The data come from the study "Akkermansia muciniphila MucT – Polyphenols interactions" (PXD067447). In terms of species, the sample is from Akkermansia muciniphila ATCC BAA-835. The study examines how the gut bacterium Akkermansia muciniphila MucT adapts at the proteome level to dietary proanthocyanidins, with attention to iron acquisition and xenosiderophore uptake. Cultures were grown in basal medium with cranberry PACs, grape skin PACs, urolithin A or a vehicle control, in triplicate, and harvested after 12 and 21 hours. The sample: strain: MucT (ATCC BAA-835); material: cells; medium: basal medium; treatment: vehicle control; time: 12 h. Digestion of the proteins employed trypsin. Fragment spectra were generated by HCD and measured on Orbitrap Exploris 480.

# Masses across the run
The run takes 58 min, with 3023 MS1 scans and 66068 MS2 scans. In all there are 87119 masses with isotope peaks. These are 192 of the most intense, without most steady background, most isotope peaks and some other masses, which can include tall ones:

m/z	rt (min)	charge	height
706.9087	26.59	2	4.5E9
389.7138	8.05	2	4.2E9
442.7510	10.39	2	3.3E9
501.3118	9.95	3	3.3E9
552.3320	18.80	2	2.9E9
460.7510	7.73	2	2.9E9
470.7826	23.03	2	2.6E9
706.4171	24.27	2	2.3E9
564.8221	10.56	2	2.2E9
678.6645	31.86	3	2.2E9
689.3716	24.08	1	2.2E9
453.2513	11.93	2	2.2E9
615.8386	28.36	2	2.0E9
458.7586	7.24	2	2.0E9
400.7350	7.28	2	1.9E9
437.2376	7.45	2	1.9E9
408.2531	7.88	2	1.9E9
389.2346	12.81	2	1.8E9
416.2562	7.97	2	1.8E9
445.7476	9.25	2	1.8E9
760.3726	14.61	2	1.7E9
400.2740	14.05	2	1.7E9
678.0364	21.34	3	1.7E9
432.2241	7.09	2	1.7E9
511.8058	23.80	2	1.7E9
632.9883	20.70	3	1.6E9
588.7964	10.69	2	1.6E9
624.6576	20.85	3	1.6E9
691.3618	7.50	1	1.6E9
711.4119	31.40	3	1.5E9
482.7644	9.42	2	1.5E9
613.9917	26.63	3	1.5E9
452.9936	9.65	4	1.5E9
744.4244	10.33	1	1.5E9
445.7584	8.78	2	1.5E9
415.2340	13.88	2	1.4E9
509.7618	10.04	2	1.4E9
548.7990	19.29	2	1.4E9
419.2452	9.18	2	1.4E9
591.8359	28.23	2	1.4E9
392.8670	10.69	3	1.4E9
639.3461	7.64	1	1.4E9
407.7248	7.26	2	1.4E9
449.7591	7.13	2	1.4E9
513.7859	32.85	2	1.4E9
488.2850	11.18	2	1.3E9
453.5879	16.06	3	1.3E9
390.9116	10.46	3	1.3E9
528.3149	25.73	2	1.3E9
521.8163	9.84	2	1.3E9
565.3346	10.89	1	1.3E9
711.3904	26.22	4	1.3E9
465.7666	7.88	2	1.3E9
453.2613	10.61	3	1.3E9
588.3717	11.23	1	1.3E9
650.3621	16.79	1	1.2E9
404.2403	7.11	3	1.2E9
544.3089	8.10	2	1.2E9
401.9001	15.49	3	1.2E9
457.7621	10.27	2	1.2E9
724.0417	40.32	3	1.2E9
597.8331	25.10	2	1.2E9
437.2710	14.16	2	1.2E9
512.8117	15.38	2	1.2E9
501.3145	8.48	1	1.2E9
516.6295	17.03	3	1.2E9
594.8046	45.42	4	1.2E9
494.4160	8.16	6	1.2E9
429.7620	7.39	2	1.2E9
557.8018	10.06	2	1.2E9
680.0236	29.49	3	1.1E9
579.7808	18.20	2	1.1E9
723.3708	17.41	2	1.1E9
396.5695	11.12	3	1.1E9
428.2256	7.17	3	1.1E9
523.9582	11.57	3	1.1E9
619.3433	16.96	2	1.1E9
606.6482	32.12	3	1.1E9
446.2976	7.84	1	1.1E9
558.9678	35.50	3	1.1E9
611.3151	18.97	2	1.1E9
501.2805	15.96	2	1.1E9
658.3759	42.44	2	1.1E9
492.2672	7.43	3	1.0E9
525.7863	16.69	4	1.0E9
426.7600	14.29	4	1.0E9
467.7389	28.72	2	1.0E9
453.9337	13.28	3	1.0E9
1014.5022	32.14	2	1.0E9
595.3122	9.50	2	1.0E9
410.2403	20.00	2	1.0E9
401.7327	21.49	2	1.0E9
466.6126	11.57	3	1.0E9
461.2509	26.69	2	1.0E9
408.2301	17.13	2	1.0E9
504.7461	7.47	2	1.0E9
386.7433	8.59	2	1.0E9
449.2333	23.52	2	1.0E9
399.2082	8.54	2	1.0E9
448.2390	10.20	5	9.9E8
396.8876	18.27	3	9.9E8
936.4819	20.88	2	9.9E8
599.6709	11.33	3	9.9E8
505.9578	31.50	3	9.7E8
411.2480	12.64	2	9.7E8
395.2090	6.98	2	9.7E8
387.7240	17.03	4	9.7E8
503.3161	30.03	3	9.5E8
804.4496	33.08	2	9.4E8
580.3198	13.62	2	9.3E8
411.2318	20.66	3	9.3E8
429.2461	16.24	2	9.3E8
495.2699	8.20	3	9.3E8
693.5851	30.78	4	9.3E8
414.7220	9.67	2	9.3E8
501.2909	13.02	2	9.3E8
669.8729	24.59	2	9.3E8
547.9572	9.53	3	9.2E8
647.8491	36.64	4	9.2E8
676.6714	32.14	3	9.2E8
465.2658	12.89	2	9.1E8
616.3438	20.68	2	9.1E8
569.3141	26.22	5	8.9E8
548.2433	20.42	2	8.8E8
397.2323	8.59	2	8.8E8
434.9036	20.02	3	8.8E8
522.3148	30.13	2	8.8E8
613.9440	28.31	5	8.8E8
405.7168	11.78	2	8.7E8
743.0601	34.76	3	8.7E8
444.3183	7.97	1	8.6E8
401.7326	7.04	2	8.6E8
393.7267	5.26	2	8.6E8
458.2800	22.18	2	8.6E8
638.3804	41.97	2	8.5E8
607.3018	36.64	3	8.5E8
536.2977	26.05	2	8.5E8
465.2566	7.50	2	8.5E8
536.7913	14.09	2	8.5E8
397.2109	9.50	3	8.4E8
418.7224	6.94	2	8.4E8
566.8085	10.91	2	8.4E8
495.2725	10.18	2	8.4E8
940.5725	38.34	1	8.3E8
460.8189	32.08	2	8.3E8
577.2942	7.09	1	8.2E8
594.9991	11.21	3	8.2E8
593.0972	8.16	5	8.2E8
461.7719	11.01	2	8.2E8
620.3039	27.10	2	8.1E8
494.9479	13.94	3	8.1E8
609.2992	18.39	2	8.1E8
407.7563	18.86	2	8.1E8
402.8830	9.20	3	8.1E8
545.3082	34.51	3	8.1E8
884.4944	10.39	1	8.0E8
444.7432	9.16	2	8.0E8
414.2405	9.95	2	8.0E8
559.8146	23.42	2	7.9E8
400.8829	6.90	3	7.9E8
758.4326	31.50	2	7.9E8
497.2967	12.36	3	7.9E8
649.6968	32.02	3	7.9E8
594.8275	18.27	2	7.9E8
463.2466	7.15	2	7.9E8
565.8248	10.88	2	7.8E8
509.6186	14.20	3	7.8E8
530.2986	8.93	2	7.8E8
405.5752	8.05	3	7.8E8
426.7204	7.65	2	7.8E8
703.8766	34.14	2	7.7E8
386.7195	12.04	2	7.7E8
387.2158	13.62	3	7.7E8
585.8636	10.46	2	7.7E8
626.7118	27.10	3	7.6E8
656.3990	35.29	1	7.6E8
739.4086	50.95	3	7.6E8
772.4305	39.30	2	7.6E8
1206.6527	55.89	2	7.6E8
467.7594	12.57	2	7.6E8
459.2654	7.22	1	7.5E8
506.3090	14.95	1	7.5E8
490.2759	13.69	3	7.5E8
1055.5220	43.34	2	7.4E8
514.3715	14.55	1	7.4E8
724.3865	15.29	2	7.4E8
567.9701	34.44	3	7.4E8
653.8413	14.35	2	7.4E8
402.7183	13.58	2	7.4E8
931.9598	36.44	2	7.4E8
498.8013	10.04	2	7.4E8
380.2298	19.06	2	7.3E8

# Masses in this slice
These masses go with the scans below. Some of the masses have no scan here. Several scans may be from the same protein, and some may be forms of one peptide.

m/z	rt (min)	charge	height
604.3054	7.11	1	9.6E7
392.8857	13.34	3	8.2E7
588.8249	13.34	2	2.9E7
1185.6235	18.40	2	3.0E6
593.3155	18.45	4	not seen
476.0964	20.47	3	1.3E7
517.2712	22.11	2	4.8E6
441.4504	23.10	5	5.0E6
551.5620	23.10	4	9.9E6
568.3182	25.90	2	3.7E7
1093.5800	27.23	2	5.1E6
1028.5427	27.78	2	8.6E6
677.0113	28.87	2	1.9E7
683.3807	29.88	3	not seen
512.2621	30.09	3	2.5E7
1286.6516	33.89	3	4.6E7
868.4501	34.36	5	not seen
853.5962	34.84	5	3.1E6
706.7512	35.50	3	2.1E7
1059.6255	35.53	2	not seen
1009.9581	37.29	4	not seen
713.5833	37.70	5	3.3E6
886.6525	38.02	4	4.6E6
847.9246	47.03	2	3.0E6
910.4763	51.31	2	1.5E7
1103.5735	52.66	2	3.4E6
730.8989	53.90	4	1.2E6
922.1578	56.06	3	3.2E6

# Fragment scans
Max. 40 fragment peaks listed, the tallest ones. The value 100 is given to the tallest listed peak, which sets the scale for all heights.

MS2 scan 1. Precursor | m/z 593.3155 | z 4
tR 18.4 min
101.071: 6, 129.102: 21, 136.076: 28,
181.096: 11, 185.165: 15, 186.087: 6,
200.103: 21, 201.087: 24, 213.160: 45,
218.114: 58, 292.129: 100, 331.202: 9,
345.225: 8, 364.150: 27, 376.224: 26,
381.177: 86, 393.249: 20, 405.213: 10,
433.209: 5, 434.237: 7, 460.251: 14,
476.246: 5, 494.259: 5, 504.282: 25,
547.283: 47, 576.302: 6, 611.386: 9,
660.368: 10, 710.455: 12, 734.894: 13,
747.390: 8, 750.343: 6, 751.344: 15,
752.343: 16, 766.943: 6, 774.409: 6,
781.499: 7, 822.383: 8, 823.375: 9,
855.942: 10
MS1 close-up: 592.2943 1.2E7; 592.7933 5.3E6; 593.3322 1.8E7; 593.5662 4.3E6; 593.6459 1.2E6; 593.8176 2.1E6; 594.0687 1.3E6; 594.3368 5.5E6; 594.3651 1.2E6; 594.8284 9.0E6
Possible peptides:
  IVREIVASKNDGADQNISDVAR (highly likely, 90%)
Interpreted peaks:
101.071 immonium Q
185.165 a(2)
213.160 b(2)
345.225 y(3)
460.251 y(4)
547.283 y(5)
611.386 b(5)
660.368 y(6)
710.455 b(6)
734.894 b(14)++
774.409 y(7)
781.499 b(7)
822.383 y(16)-NH3++
855.942 b(16)++

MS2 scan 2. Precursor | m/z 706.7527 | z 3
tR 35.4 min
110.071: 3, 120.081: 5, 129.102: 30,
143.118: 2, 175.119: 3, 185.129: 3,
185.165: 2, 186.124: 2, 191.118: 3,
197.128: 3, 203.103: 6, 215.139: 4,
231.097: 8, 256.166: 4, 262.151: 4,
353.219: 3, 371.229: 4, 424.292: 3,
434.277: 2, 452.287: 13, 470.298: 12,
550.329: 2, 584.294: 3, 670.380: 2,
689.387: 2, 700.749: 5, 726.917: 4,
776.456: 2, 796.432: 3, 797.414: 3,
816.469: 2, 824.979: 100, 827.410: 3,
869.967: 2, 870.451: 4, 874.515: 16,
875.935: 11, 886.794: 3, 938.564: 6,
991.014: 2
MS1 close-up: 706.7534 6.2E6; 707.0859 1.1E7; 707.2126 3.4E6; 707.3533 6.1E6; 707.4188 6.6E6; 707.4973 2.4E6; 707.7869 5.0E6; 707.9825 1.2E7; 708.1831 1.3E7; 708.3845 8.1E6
Possible peptides:
  ELKVPVIVLAQLNRGPESR (highly likely, 90%)
Interpreted peaks:
175.119 y(1)
185.129 int. LA
197.128 int. VP
215.139 a(2)
262.151 y(2)
353.219 b(3)-H2O
371.229 b(3)
424.292 int. KVPV
452.287 b(4)-H2O
470.298 b(4)
550.329 b(5)-NH3
670.380 y(12)++
700.749 precursor-H2O+++
726.917 y(13)++
776.456 y(14)++
816.469 y(15)-NH3++
824.979 y(15)++
874.515 y(16)++
938.564 y(17)++

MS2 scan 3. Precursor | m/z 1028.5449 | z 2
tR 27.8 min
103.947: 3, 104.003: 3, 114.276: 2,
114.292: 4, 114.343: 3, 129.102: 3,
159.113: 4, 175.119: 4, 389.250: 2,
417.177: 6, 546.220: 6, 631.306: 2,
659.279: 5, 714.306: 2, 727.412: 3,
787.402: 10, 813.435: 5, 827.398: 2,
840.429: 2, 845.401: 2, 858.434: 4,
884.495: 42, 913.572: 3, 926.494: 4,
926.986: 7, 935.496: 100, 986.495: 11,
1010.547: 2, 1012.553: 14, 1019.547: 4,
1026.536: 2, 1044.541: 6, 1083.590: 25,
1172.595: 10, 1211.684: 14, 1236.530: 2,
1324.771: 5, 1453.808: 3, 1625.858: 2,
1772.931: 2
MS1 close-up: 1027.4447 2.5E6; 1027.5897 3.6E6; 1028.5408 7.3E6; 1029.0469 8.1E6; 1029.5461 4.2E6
Possible peptides:
  SVPFGDELKAQPQGGGVTLR (almost certain, 99%)
Interpreted peaks:
159.113 a(2)
175.119 y(1)
389.250 y(3)
417.177 int. PFGD
546.220 int. PFGDE
714.306 b(7)-H2O
727.412 y(14)++
813.435 y(16)++
827.398 b(8)-H2O
845.401 b(8)
884.495 y(9)
926.494 y(18)-H2O++
926.986 y(18)-NH3++
935.496 y(18)++
1012.553 y(10)
1019.547 precursor-H2O++
1044.541 b(10)
1083.590 y(11)
1172.595 b(11)
1211.684 y(12)
1324.771 y(13)
1453.808 y(14)
1625.858 y(16)
1772.931 y(17)

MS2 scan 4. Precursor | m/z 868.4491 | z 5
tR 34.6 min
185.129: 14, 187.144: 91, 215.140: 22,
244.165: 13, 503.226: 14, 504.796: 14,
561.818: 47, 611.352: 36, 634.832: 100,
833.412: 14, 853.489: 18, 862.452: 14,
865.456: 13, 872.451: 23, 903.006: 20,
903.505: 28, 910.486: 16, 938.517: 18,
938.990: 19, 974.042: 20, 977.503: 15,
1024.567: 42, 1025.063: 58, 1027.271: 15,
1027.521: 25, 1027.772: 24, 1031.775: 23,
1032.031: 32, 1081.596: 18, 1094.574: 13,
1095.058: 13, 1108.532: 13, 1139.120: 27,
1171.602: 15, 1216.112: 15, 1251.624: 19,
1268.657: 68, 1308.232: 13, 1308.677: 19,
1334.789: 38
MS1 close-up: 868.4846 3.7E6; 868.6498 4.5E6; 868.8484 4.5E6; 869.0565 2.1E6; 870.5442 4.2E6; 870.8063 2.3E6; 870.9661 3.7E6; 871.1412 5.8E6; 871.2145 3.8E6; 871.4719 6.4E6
Possible peptides: no reliable match

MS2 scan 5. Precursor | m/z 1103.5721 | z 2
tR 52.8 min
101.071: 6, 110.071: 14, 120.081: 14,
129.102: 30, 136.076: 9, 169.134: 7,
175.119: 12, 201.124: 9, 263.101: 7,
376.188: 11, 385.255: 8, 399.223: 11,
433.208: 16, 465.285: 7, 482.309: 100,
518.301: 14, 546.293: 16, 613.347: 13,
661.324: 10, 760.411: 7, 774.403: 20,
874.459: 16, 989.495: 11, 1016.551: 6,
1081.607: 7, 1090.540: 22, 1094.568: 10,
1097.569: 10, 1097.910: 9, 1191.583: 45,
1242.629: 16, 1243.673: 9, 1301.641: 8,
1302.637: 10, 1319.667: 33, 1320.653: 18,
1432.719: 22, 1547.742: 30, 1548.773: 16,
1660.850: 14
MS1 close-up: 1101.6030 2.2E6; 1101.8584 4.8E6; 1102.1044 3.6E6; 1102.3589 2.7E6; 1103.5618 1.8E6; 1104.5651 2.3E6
Possible peptides:
  LGIDFLDLQTTDNFMPPLR (almost certain, 99%)
Interpreted peaks:
101.071 immonium Q
120.081 immonium F
175.119 y(1)
263.101 int. DF
376.188 int. IDF
385.255 y(3)
399.223 b(4)
433.208 int. GIDF
465.285 y(4)-NH3
482.309 y(4)
518.301 a(5)
546.293 b(5)
613.347 y(5)
760.411 y(6)
774.403 b(7)
874.459 y(7)
989.495 y(8)
1090.540 y(9)
1094.568 precursor-H2O++
1191.583 y(10)
1301.641 y(11)-H2O
1302.637 y(11)-H2O iso1
1432.719 y(12)
1547.742 y(13)
1660.850 y(14)

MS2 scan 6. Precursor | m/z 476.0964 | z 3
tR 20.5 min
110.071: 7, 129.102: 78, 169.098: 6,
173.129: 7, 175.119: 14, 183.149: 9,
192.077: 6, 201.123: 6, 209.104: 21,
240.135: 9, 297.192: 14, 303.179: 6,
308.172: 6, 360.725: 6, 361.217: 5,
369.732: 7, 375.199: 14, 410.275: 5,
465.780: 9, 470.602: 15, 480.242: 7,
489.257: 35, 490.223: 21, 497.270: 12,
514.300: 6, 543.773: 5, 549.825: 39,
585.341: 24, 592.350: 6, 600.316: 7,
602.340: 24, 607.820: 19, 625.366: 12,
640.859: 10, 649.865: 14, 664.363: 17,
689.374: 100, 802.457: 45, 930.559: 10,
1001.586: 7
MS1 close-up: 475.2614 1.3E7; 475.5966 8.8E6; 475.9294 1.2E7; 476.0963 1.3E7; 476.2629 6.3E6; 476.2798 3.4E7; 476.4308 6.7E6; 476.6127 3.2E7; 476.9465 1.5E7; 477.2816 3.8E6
Possible peptides: unidentified
Several fragments fit a peptide of similar m/z: KEAPAKLSLWQR (3+, m/z 476.28): y(1) 175.119, y(2) 303.179, y(3) 489.257, b(5) 497.270, y(4) 602.340, b(6) 625.366, y(5) 689.374, y(6) 802.457, y(8) 1001.586

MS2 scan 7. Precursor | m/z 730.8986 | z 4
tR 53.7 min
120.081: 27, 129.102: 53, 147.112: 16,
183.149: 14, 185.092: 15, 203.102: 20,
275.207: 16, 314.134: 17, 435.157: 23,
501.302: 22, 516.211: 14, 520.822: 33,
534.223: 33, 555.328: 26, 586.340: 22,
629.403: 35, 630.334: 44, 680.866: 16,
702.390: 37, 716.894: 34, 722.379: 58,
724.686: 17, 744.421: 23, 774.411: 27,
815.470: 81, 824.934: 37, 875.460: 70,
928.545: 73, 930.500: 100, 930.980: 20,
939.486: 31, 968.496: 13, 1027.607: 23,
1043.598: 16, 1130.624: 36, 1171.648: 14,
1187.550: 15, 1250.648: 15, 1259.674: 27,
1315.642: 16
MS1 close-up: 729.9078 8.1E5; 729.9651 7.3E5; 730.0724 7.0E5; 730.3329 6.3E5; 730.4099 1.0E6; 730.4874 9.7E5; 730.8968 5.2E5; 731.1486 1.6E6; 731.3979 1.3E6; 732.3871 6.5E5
Possible peptides:
  RLGIDFLDLQTTDNFMPPLRALFAR (highly likely, 90%)
Interpreted peaks:
120.081 immonium F
185.092 int. TT-H2O
203.102 int. TT
520.822 y(9)++
555.328 b(5)
586.340 y(10)++
702.390 b(6)
716.894 y(12)++
774.411 y(13)++
815.470 b(7)
824.934 y(14)++
930.500 b(8)
930.980 y(16)-NH3++
939.486 y(16)++
1043.598 b(9)
1171.648 b(10)

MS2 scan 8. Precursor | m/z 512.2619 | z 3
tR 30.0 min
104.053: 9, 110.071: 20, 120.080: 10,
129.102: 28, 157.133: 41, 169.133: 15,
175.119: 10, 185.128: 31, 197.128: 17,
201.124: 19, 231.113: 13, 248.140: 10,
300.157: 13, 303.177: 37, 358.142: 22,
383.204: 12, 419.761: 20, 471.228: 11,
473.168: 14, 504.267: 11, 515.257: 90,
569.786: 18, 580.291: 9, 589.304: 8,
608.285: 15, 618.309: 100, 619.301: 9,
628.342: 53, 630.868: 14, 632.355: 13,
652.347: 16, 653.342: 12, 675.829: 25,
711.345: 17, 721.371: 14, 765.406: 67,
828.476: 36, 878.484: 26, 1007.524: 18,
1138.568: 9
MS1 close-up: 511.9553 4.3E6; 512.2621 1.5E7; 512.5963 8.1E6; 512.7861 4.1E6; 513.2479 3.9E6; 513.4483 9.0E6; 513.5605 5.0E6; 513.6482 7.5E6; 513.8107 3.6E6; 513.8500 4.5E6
Possible peptides:
  IADPMELHLPDAGR (almost certain, 99%)
Interpreted peaks:
104.053 immonium M
110.071 immonium H
157.133 a(2)
175.119 y(1)
185.128 b(2)
300.157 b(3)
303.177 y(3)
358.142 int. PME
383.204 y(7)++
471.228 int. PMEL
473.168 int. DPME
504.267 y(9)++
515.257 y(5)
569.786 y(10)++
608.285 int. PMELH
618.309 y(11)++
628.342 y(6)
675.829 y(12)++
711.345 y(13)++
721.371 int. PMELHL
765.406 y(7)
878.484 y(8)
1007.524 y(9)
1138.568 y(10)

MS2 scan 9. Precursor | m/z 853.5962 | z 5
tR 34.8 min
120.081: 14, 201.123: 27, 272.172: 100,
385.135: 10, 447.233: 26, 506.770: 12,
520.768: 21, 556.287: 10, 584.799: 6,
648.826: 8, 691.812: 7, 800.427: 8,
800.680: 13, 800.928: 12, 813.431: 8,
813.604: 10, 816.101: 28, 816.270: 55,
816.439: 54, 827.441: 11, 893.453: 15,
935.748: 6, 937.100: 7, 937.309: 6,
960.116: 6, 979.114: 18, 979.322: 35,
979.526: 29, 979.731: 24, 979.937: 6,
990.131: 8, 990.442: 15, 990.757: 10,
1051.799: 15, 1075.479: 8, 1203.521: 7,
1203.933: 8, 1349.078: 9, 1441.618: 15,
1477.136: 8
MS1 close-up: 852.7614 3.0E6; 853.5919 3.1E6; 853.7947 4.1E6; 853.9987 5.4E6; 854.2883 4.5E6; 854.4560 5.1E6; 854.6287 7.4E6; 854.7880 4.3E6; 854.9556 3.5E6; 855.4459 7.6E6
Possible peptides:
  ARHLATENFAGQYQSGFRGQGLDFDDFREYMPGDDPR (about even, 60%)
Interpreted peaks:
120.081 immonium F
272.172 y(2)
385.135 int. PGDD
447.233 b(8)++
520.768 b(9)++
556.287 b(10)++
584.799 b(11)++
648.826 b(12)++
691.812 y(11)++
893.453 b(8)
935.748 y(24)+++
1051.799 y(27)+++
1075.479 y(28)+++

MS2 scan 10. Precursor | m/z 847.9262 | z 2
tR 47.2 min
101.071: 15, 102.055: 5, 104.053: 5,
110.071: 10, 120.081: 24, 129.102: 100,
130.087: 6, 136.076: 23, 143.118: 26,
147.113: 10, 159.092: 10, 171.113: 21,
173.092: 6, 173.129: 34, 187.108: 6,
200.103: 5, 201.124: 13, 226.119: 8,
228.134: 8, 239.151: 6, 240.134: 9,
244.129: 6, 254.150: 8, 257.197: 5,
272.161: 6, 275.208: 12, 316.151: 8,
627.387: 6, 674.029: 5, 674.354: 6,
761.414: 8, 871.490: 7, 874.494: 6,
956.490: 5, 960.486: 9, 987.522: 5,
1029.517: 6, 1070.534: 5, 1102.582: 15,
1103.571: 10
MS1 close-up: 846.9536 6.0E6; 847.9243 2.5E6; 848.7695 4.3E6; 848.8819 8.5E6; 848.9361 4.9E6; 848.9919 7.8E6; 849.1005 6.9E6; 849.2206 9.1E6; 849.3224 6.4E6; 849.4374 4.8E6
Possible peptides: not identified

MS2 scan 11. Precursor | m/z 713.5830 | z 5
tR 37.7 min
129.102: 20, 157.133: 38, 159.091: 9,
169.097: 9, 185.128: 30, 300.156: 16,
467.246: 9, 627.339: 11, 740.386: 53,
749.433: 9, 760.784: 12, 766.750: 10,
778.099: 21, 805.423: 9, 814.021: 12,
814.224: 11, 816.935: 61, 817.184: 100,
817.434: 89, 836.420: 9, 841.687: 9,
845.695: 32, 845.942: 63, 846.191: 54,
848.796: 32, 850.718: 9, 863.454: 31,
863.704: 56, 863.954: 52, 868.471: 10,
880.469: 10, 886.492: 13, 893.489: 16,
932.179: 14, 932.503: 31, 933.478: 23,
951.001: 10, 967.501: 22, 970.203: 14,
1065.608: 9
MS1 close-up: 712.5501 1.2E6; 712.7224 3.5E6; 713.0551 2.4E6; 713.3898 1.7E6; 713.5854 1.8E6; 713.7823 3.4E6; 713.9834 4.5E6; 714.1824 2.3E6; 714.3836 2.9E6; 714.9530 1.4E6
Possible peptides:
  IADPMELHLPDAGRVILKDPETGKSMFLNLSR (highly likely, 90%)
Interpreted peaks:
157.133 a(2)
185.128 b(2)
300.156 b(3)
627.339 y(11)++
740.386 y(13)++
749.433 y(6)
778.099 y(21)+++
848.796 y(23)+++
863.454 y(7)-NH3
880.469 y(7)
886.492 y(24)+++
932.179 y(25)+++
967.501 y(8)

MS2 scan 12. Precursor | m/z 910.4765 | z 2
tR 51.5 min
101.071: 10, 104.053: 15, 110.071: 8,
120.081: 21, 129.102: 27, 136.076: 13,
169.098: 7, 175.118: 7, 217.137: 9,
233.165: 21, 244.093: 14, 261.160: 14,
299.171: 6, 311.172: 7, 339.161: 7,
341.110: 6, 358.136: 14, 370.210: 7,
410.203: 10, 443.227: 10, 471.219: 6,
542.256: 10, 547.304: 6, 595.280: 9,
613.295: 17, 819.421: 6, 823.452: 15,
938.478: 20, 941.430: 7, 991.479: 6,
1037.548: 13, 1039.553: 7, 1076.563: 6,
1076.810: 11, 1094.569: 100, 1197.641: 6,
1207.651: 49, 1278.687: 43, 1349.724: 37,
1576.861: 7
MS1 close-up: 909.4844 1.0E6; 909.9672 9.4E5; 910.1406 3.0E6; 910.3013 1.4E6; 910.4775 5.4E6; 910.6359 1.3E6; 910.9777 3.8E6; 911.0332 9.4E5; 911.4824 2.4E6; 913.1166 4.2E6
Possible peptides:
  DQGGLAAIGVDYLQLMR (almost certain, 99%)
Interpreted peaks:
101.071 immonium Q
104.053 immonium M
136.076 immonium Y
175.118 y(1)
244.093 b(2)
299.171 int. GGLA
341.110 b(4)-NH3
358.136 b(4)
443.227 a(5)
471.219 b(5)
542.256 b(6)
547.304 y(4)
595.280 b(7)-H2O
613.295 b(7)
823.452 y(6)
938.478 y(7)
1037.548 y(8)
1076.563 y(9)-H2O
1094.569 y(9)
1207.651 y(10)
1278.687 y(11)
1349.724 y(12)
1576.861 y(15)

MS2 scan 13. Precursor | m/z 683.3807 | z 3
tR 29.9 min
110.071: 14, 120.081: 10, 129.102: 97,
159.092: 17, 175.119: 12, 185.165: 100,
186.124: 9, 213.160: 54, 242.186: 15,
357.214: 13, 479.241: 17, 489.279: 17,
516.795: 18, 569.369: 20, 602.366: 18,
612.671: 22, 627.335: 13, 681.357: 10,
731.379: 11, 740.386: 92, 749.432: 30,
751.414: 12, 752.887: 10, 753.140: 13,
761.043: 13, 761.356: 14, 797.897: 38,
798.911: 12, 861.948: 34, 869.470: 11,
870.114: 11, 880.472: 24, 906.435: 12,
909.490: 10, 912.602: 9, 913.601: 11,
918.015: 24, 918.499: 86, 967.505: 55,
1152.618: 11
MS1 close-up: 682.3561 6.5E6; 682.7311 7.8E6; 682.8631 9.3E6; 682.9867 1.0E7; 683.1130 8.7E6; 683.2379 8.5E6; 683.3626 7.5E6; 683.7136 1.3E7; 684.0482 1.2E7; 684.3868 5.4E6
Compared with scan 11, this peptide measures about 1515.76 Da lighter. Shared peaks include that scan's y(6), y(7), y(8), y(11)++ and y(13)++.
Possible peptides:
  VILKDPETGKSMFLNLSR (almost certain, 99%)
Interpreted peaks:
120.081 immonium F
175.119 y(1)
185.165 a(2)
186.124 int. GK
213.160 b(2)
242.186 int. LK
357.214 int. LKD
489.279 y(4)
569.369 b(5)
602.366 y(5)
627.335 y(11)++
731.379 y(13)-H2O++
740.386 y(13)++
749.432 y(6)
797.897 y(14)++
861.948 y(15)++
880.472 y(7)
909.490 y(16)-H2O++
918.499 y(16)++
967.505 y(8)
1152.618 y(10)

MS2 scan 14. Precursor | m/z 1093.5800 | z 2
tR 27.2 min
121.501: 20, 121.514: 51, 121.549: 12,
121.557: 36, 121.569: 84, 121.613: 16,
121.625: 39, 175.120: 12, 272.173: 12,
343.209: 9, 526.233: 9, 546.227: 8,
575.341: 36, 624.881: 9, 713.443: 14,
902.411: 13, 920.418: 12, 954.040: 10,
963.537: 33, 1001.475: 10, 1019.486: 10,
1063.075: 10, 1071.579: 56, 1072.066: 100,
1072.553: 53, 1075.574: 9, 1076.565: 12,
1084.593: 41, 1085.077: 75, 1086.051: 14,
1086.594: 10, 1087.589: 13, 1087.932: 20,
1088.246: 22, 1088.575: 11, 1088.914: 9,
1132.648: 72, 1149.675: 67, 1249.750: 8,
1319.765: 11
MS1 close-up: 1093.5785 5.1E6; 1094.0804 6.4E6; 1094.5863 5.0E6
Possible peptides:
  METTTTTTAVPPLELTRAPR (highly likely, 90%)
Interpreted peaks:
175.120 y(1)
272.173 y(2)
343.209 y(3)
546.227 b(5)-H2O
575.341 y(10)++
624.881 y(11)++
713.443 y(6)
963.537 y(18)++
1132.648 y(10)-NH3
1149.675 y(10)

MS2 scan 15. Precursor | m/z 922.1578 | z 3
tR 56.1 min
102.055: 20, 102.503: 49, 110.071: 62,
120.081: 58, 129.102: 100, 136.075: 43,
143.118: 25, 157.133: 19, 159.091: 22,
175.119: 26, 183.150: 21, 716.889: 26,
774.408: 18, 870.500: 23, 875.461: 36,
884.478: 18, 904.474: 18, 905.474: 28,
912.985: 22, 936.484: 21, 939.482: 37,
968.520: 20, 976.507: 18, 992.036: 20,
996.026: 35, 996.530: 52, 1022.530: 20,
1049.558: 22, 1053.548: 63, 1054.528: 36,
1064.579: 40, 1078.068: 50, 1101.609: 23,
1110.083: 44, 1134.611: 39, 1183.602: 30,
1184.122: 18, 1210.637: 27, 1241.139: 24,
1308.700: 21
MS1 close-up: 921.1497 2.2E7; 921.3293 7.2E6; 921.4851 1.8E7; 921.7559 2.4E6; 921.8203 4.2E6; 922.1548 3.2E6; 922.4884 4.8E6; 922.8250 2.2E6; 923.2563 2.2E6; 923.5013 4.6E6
Possible peptides:
  LGIDFLDLQTTDNFMPPLRALFAR (highly likely, 90%)
Interpreted peaks:
120.081 immonium F
143.118 a(2)
175.119 y(1)
716.889 y(12)++
774.408 b(7)
875.461 y(15)++
939.482 y(16)++
996.026 y(17)++
996.530 y(17)++ iso1
1053.548 y(18)++
1110.083 y(19)++
1183.602 y(20)++
1241.139 y(21)++

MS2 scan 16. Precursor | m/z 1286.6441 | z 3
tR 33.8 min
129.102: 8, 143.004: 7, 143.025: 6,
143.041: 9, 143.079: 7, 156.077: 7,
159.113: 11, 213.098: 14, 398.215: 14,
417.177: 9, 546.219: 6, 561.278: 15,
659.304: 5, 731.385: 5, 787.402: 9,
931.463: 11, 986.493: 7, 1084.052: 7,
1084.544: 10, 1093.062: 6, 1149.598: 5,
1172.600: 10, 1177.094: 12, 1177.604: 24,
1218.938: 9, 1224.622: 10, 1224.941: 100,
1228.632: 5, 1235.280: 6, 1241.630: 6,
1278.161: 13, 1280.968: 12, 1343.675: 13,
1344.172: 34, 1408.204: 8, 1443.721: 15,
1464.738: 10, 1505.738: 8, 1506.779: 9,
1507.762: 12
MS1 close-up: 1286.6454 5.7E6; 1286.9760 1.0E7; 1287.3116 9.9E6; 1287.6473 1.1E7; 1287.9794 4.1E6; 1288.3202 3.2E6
Possible peptides:
  SVPFGDELKAQPQGGGVTLREADGGVVFDAEAVYGKGH (about even, 60%)
Interpreted peaks:
156.077 y(1)
159.113 a(2)
213.098 y(2)
398.215 y(4)
417.177 int. PFGD
546.219 int. PFGDE
561.278 y(5)
659.304 int. PFGDEL
731.385 y(7)
931.463 y(9)
1084.052 b(21)++
1172.600 b(11)
1177.094 b(23)++
1177.604 b(23)++ iso1
1280.968 precursor-NH3+++
1343.675 y(27)++
1344.172 y(27)++ iso1
1505.738 y(15)

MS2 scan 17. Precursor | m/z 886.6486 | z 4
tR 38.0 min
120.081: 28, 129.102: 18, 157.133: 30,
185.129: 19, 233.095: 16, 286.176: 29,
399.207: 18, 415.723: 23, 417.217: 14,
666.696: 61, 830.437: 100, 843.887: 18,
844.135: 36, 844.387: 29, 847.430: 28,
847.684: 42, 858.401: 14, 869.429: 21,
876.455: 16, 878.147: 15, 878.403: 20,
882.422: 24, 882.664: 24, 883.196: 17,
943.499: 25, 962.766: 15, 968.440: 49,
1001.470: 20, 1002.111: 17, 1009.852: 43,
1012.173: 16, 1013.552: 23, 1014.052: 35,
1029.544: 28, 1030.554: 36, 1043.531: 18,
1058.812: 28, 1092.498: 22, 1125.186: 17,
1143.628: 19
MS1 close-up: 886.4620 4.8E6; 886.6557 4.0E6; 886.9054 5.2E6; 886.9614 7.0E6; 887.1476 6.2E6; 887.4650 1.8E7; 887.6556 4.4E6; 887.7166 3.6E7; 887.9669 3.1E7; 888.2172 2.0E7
Possible peptides:
  NGPTGDVPLHFEAELMRFSTREADEHDQESE (about even, 60%)
Interpreted peaks:
120.081 immonium F
843.887 y(29)++++
844.135 y(29)++++ iso1
844.387 y(29)++++ iso2
968.440 y(24)+++
1001.470 y(25)+++
1058.812 y(27)+++
1092.498 y(28)+++
Probable second peptide in the scan: ALTMVPAGKIHDKEEANWNFFLSLPDVDRTK (4+, m/z 886.46): b(2) 185.129, b(3) 286.176, b(4) 417.217, y(7) 830.437, y(9) 1030.554

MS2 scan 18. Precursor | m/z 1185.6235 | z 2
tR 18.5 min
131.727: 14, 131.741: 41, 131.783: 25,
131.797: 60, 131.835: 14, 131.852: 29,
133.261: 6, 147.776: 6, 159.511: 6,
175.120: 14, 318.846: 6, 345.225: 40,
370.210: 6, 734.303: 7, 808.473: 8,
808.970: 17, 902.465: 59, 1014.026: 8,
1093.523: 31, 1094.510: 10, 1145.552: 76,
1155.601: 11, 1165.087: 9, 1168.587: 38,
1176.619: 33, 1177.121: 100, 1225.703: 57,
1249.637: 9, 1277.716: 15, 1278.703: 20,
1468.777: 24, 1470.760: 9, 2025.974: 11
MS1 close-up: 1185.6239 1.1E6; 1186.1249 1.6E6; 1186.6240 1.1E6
Possible peptides:
  IVREIVASKNDGADQNISDVAR (about even, 60%)
Interpreted peaks:
175.120 y(1)
345.225 y(3)
902.465 y(8)
1145.552 y(11)
1176.619 precursor-H2O++
1177.121 precursor-NH3++
1225.703 b(11)
1468.777 b(14)

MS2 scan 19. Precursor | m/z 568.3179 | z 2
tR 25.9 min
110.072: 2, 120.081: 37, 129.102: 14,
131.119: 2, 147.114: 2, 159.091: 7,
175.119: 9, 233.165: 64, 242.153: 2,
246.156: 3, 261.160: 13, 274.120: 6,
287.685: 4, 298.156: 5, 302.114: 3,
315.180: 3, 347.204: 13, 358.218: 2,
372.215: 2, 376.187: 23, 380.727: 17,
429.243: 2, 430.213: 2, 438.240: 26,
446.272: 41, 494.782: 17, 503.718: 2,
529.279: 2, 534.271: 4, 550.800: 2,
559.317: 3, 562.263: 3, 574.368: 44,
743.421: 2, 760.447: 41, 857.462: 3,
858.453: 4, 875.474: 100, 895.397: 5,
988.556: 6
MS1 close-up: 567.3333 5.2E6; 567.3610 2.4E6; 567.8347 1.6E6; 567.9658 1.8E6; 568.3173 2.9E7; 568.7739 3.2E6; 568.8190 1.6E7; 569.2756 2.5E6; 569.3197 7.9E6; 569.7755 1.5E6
Possible peptides:
  FIDWKVTAR (almost certain, 99%)
Interpreted peaks:
120.081 immonium F
159.091 immonium W
175.119 y(1)
233.165 a(2)
246.156 y(2)
261.160 b(2)
274.120 int. DW-CO
287.685 y(5)++
302.114 int. DW
315.180 int. WK
347.204 y(3)
372.215 y(6)-NH3++
376.187 b(3)
380.727 y(6)++
429.243 y(4)-NH3
438.240 y(7)++
446.272 y(4)
494.782 y(8)++
529.279 int. DWKV
534.271 a(4)
559.317 precursor-H2O++
562.263 b(4)
574.368 y(5)
743.421 y(6)-NH3
760.447 y(6)
857.462 y(7)-H2O
858.453 y(7)-NH3
875.474 y(7)
988.556 y(8)

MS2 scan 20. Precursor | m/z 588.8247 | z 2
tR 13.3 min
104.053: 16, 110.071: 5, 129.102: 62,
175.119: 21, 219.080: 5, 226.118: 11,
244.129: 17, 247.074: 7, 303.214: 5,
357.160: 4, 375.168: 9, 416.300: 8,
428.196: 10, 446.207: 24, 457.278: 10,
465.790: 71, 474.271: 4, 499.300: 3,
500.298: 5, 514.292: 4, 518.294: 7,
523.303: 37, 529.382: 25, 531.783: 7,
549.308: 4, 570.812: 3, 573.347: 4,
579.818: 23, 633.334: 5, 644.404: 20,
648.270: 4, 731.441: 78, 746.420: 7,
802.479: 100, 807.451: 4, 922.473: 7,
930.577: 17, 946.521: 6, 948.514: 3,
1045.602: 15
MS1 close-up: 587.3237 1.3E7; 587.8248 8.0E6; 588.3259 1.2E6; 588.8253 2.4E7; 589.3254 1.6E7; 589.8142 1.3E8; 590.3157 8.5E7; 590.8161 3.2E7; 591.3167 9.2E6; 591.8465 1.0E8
Possible peptides:
  MDKASDILKR (almost certain, 99%)
Interpreted peaks:
104.053 immonium M
175.119 y(1)
219.080 a(2)
244.129 int. DK
247.074 b(2)
303.214 y(2)
357.160 b(3)-H2O
375.168 b(3)
416.300 y(3)
428.196 b(4)-H2O
446.207 b(4)
457.278 y(8)-NH3++
465.790 y(8)++
523.303 y(9)++
529.382 y(4)
579.818 precursor-H2O++
644.404 y(5)
648.270 b(6)
731.441 y(6)
802.479 y(7)
930.577 y(8)
1045.602 y(9)

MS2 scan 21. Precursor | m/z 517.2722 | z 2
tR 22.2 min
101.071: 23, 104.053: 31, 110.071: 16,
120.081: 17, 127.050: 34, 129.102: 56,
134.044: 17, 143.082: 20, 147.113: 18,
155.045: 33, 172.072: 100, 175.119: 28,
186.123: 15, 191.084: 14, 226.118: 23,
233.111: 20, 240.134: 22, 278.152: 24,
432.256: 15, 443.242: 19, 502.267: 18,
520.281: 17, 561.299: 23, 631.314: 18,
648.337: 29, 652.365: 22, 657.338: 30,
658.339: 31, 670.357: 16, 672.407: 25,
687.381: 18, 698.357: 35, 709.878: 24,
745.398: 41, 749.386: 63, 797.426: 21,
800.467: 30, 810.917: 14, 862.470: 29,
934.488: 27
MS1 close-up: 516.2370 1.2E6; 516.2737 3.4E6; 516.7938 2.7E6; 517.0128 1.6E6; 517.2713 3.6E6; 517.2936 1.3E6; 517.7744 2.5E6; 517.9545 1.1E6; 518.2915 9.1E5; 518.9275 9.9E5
Possible peptides:
  GNLTQLEMK (almost certain, 99%)
Interpreted peaks:
101.071 immonium Q
104.053 immonium M
129.102 y(1)-H2O
147.113 y(1)
155.045 b(2)-NH3
172.072 b(2)
278.152 y(2)
502.267 y(4)-H2O
520.281 y(4)
631.314 y(5)-NH3
648.337 y(5)
749.386 y(6)
862.470 y(7)

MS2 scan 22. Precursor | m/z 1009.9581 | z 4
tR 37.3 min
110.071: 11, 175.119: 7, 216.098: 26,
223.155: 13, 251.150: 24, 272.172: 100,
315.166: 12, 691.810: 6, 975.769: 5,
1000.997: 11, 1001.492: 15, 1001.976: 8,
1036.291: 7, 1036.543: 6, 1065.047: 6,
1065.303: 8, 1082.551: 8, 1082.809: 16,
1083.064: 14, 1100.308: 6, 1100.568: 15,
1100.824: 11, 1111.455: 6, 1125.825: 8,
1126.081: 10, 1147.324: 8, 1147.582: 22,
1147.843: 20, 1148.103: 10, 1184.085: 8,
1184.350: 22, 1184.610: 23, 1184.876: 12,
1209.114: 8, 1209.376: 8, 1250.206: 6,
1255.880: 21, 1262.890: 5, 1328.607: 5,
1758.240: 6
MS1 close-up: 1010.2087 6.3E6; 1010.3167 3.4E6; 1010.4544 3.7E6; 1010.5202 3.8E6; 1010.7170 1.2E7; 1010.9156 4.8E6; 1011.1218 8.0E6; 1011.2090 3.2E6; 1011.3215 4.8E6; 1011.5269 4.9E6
Possible peptides:
  HLATENFAGQYQSGFRGQGLDFDDFREYMPGDDPR (about even, 60%)
Interpreted peaks:
110.071 immonium H
175.119 y(1)
223.155 a(2)
251.150 b(2)
272.172 y(2)
691.810 y(11)++
1255.880 b(33)+++
1262.890 y(33)+++

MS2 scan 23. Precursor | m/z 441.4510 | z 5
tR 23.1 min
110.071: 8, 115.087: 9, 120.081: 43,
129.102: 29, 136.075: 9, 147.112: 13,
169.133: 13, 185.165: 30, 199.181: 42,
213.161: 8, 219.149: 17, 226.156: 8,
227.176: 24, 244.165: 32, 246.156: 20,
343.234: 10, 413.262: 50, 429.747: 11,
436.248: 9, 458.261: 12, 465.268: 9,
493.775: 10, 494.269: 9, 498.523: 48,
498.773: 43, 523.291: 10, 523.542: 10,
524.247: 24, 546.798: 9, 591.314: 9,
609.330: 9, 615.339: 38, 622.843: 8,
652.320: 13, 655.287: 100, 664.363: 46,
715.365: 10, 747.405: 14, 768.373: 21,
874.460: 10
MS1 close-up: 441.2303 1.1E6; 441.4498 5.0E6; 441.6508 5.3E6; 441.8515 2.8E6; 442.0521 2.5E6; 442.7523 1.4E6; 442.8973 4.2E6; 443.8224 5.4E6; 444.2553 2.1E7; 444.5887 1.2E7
Possible peptides:
  IVFADRGKVNVEKGVEFAPK (highly likely, 90%)
Interpreted peaks:
120.081 immonium F
129.102 y(1)-H2O
147.112 y(1)
185.165 a(2)
213.161 b(2)
226.156 y(2)-H2O
244.165 y(2)
591.314 y(5)
609.330 y(11)++
615.339 y(17)+++
664.363 y(18)+++
747.405 y(7)

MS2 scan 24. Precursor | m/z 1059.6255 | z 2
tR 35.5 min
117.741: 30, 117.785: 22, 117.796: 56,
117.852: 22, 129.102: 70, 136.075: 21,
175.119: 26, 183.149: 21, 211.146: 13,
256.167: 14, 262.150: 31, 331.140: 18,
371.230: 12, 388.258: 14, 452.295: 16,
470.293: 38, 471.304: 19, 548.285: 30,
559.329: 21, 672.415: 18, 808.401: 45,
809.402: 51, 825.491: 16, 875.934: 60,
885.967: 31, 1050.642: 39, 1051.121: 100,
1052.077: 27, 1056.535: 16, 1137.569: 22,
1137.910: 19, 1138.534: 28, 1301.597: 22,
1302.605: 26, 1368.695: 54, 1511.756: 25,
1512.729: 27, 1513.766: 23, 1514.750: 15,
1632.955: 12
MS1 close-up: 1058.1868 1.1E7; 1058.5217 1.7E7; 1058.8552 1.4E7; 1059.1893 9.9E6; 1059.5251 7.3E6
The same neutral mass as scan 2, in a different charge state and at about the same time. The peaks in common include that scan's b(3), b(4), y(1) and y(2).
Possible peptides:
  ELKVPVIVLAQLNRGPESR (highly likely, 90%)
Interpreted peaks:
175.119 y(1)
262.150 y(2)
371.230 b(3)
452.295 b(4)-H2O
470.293 b(4)
1051.121 precursor-NH3++
1056.535 y(9)

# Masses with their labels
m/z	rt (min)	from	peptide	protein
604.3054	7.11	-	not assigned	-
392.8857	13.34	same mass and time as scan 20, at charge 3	MDKASDILKR	DUF58 domain-containing protein (B2UMP2)
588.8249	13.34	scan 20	MDKASDILKR	DUF58 domain-containing protein (B2UMP2)
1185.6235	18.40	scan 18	IVREIVASKNDGADQNISDVAR (uncertain)	DUF58 domain-containing protein (B2UMP2), if the peptide is right
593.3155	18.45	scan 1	IVREIVASKNDGADQNISDVAR	DUF58 domain-containing protein (B2UMP2)
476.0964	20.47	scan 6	not assigned	-
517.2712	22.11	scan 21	GNLTQLEMK	Replicative DNA helicase (B2UNF3)
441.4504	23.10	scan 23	IVFADRGKVNVEKGVEFAPK	hisI
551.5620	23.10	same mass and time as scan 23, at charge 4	IVFADRGKVNVEKGVEFAPK	hisI
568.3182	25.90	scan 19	FIDWKVTAR	DUF58 domain-containing protein (B2UMP2)
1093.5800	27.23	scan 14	METTTTTTAVPPLELTRAPR	Replicative DNA helicase (B2UNF3)
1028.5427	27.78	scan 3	SVPFGDELKAQPQGGGVTLR	hisI
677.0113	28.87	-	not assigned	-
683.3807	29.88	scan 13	VILKDPETGKSMFLNLSR	DUF58 domain-containing protein (B2UMP2)
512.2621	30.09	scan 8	IADPMELHLPDAGR	DUF58 domain-containing protein (B2UMP2)
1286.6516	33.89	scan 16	SVPFGDELKAQPQGGGVTLREADGGVVFDAEAVYGKGH (uncertain)	hisI, if the peptide is right
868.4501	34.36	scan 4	not assigned	-
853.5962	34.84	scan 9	ARHLATENFAGQYQSGFRGQGLDFDDFREYMPGDDPR (uncertain)	DUF58 domain-containing protein (B2UMP2), if the peptide is right
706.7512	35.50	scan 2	ELKVPVIVLAQLNRGPESR	Replicative DNA helicase (B2UNF3)
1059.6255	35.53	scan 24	ELKVPVIVLAQLNRGPESR	Replicative DNA helicase (B2UNF3)
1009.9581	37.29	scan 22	HLATENFAGQYQSGFRGQGLDFDDFREYMPGDDPR (uncertain)	DUF58 domain-containing protein (B2UMP2), if the peptide is right
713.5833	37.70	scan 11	IADPMELHLPDAGRVILKDPETGKSMFLNLSR	DUF58 domain-containing protein (B2UMP2)
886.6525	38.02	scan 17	NGPTGDVPLHFEAELMRFSTREADEHDQESE (uncertain)	Replicative DNA helicase (B2UNF3), if the peptide is right
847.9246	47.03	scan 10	not assigned	-
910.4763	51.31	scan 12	DQGGLAAIGVDYLQLMR	Replicative DNA helicase (B2UNF3)
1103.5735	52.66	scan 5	LGIDFLDLQTTDNFMPPLR	DUF58 domain-containing protein (B2UMP2)
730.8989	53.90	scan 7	RLGIDFLDLQTTDNFMPPLRALFAR	DUF58 domain-containing protein (B2UMP2)
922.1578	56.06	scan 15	LGIDFLDLQTTDNFMPPLRALFAR	DUF58 domain-containing protein (B2UMP2)

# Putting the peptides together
- Scans 1, 5, 7, 8, 11, 13, 15, 19 and 20: 9 peptides of DUF58 domain-containing protein (Amuc_1780, B2UMP2). These scans cover residues 1-10, 55-63, 148-169, 210-241 and 265-289 of its 296 residues. Scans 9, 18 and 22 may belong here too.
- Scans 2, 12, 14, 21 and 24: 4 peptides of Replicative DNA helicase (Amuc_0427, B2UNF3). These scans cover residues 1-20, 290-298, 335-351 and 378-396 of its 484 residues. Scan 17 may belong here too.
- Scans 3 and 23: 2 peptides of Phosphoribosyl-AMP cyclohydrolase (hisI, B2UPH1). These scans cover residues 10-29 and 126-145 of its 163 residues. Scan 16 may belong here too.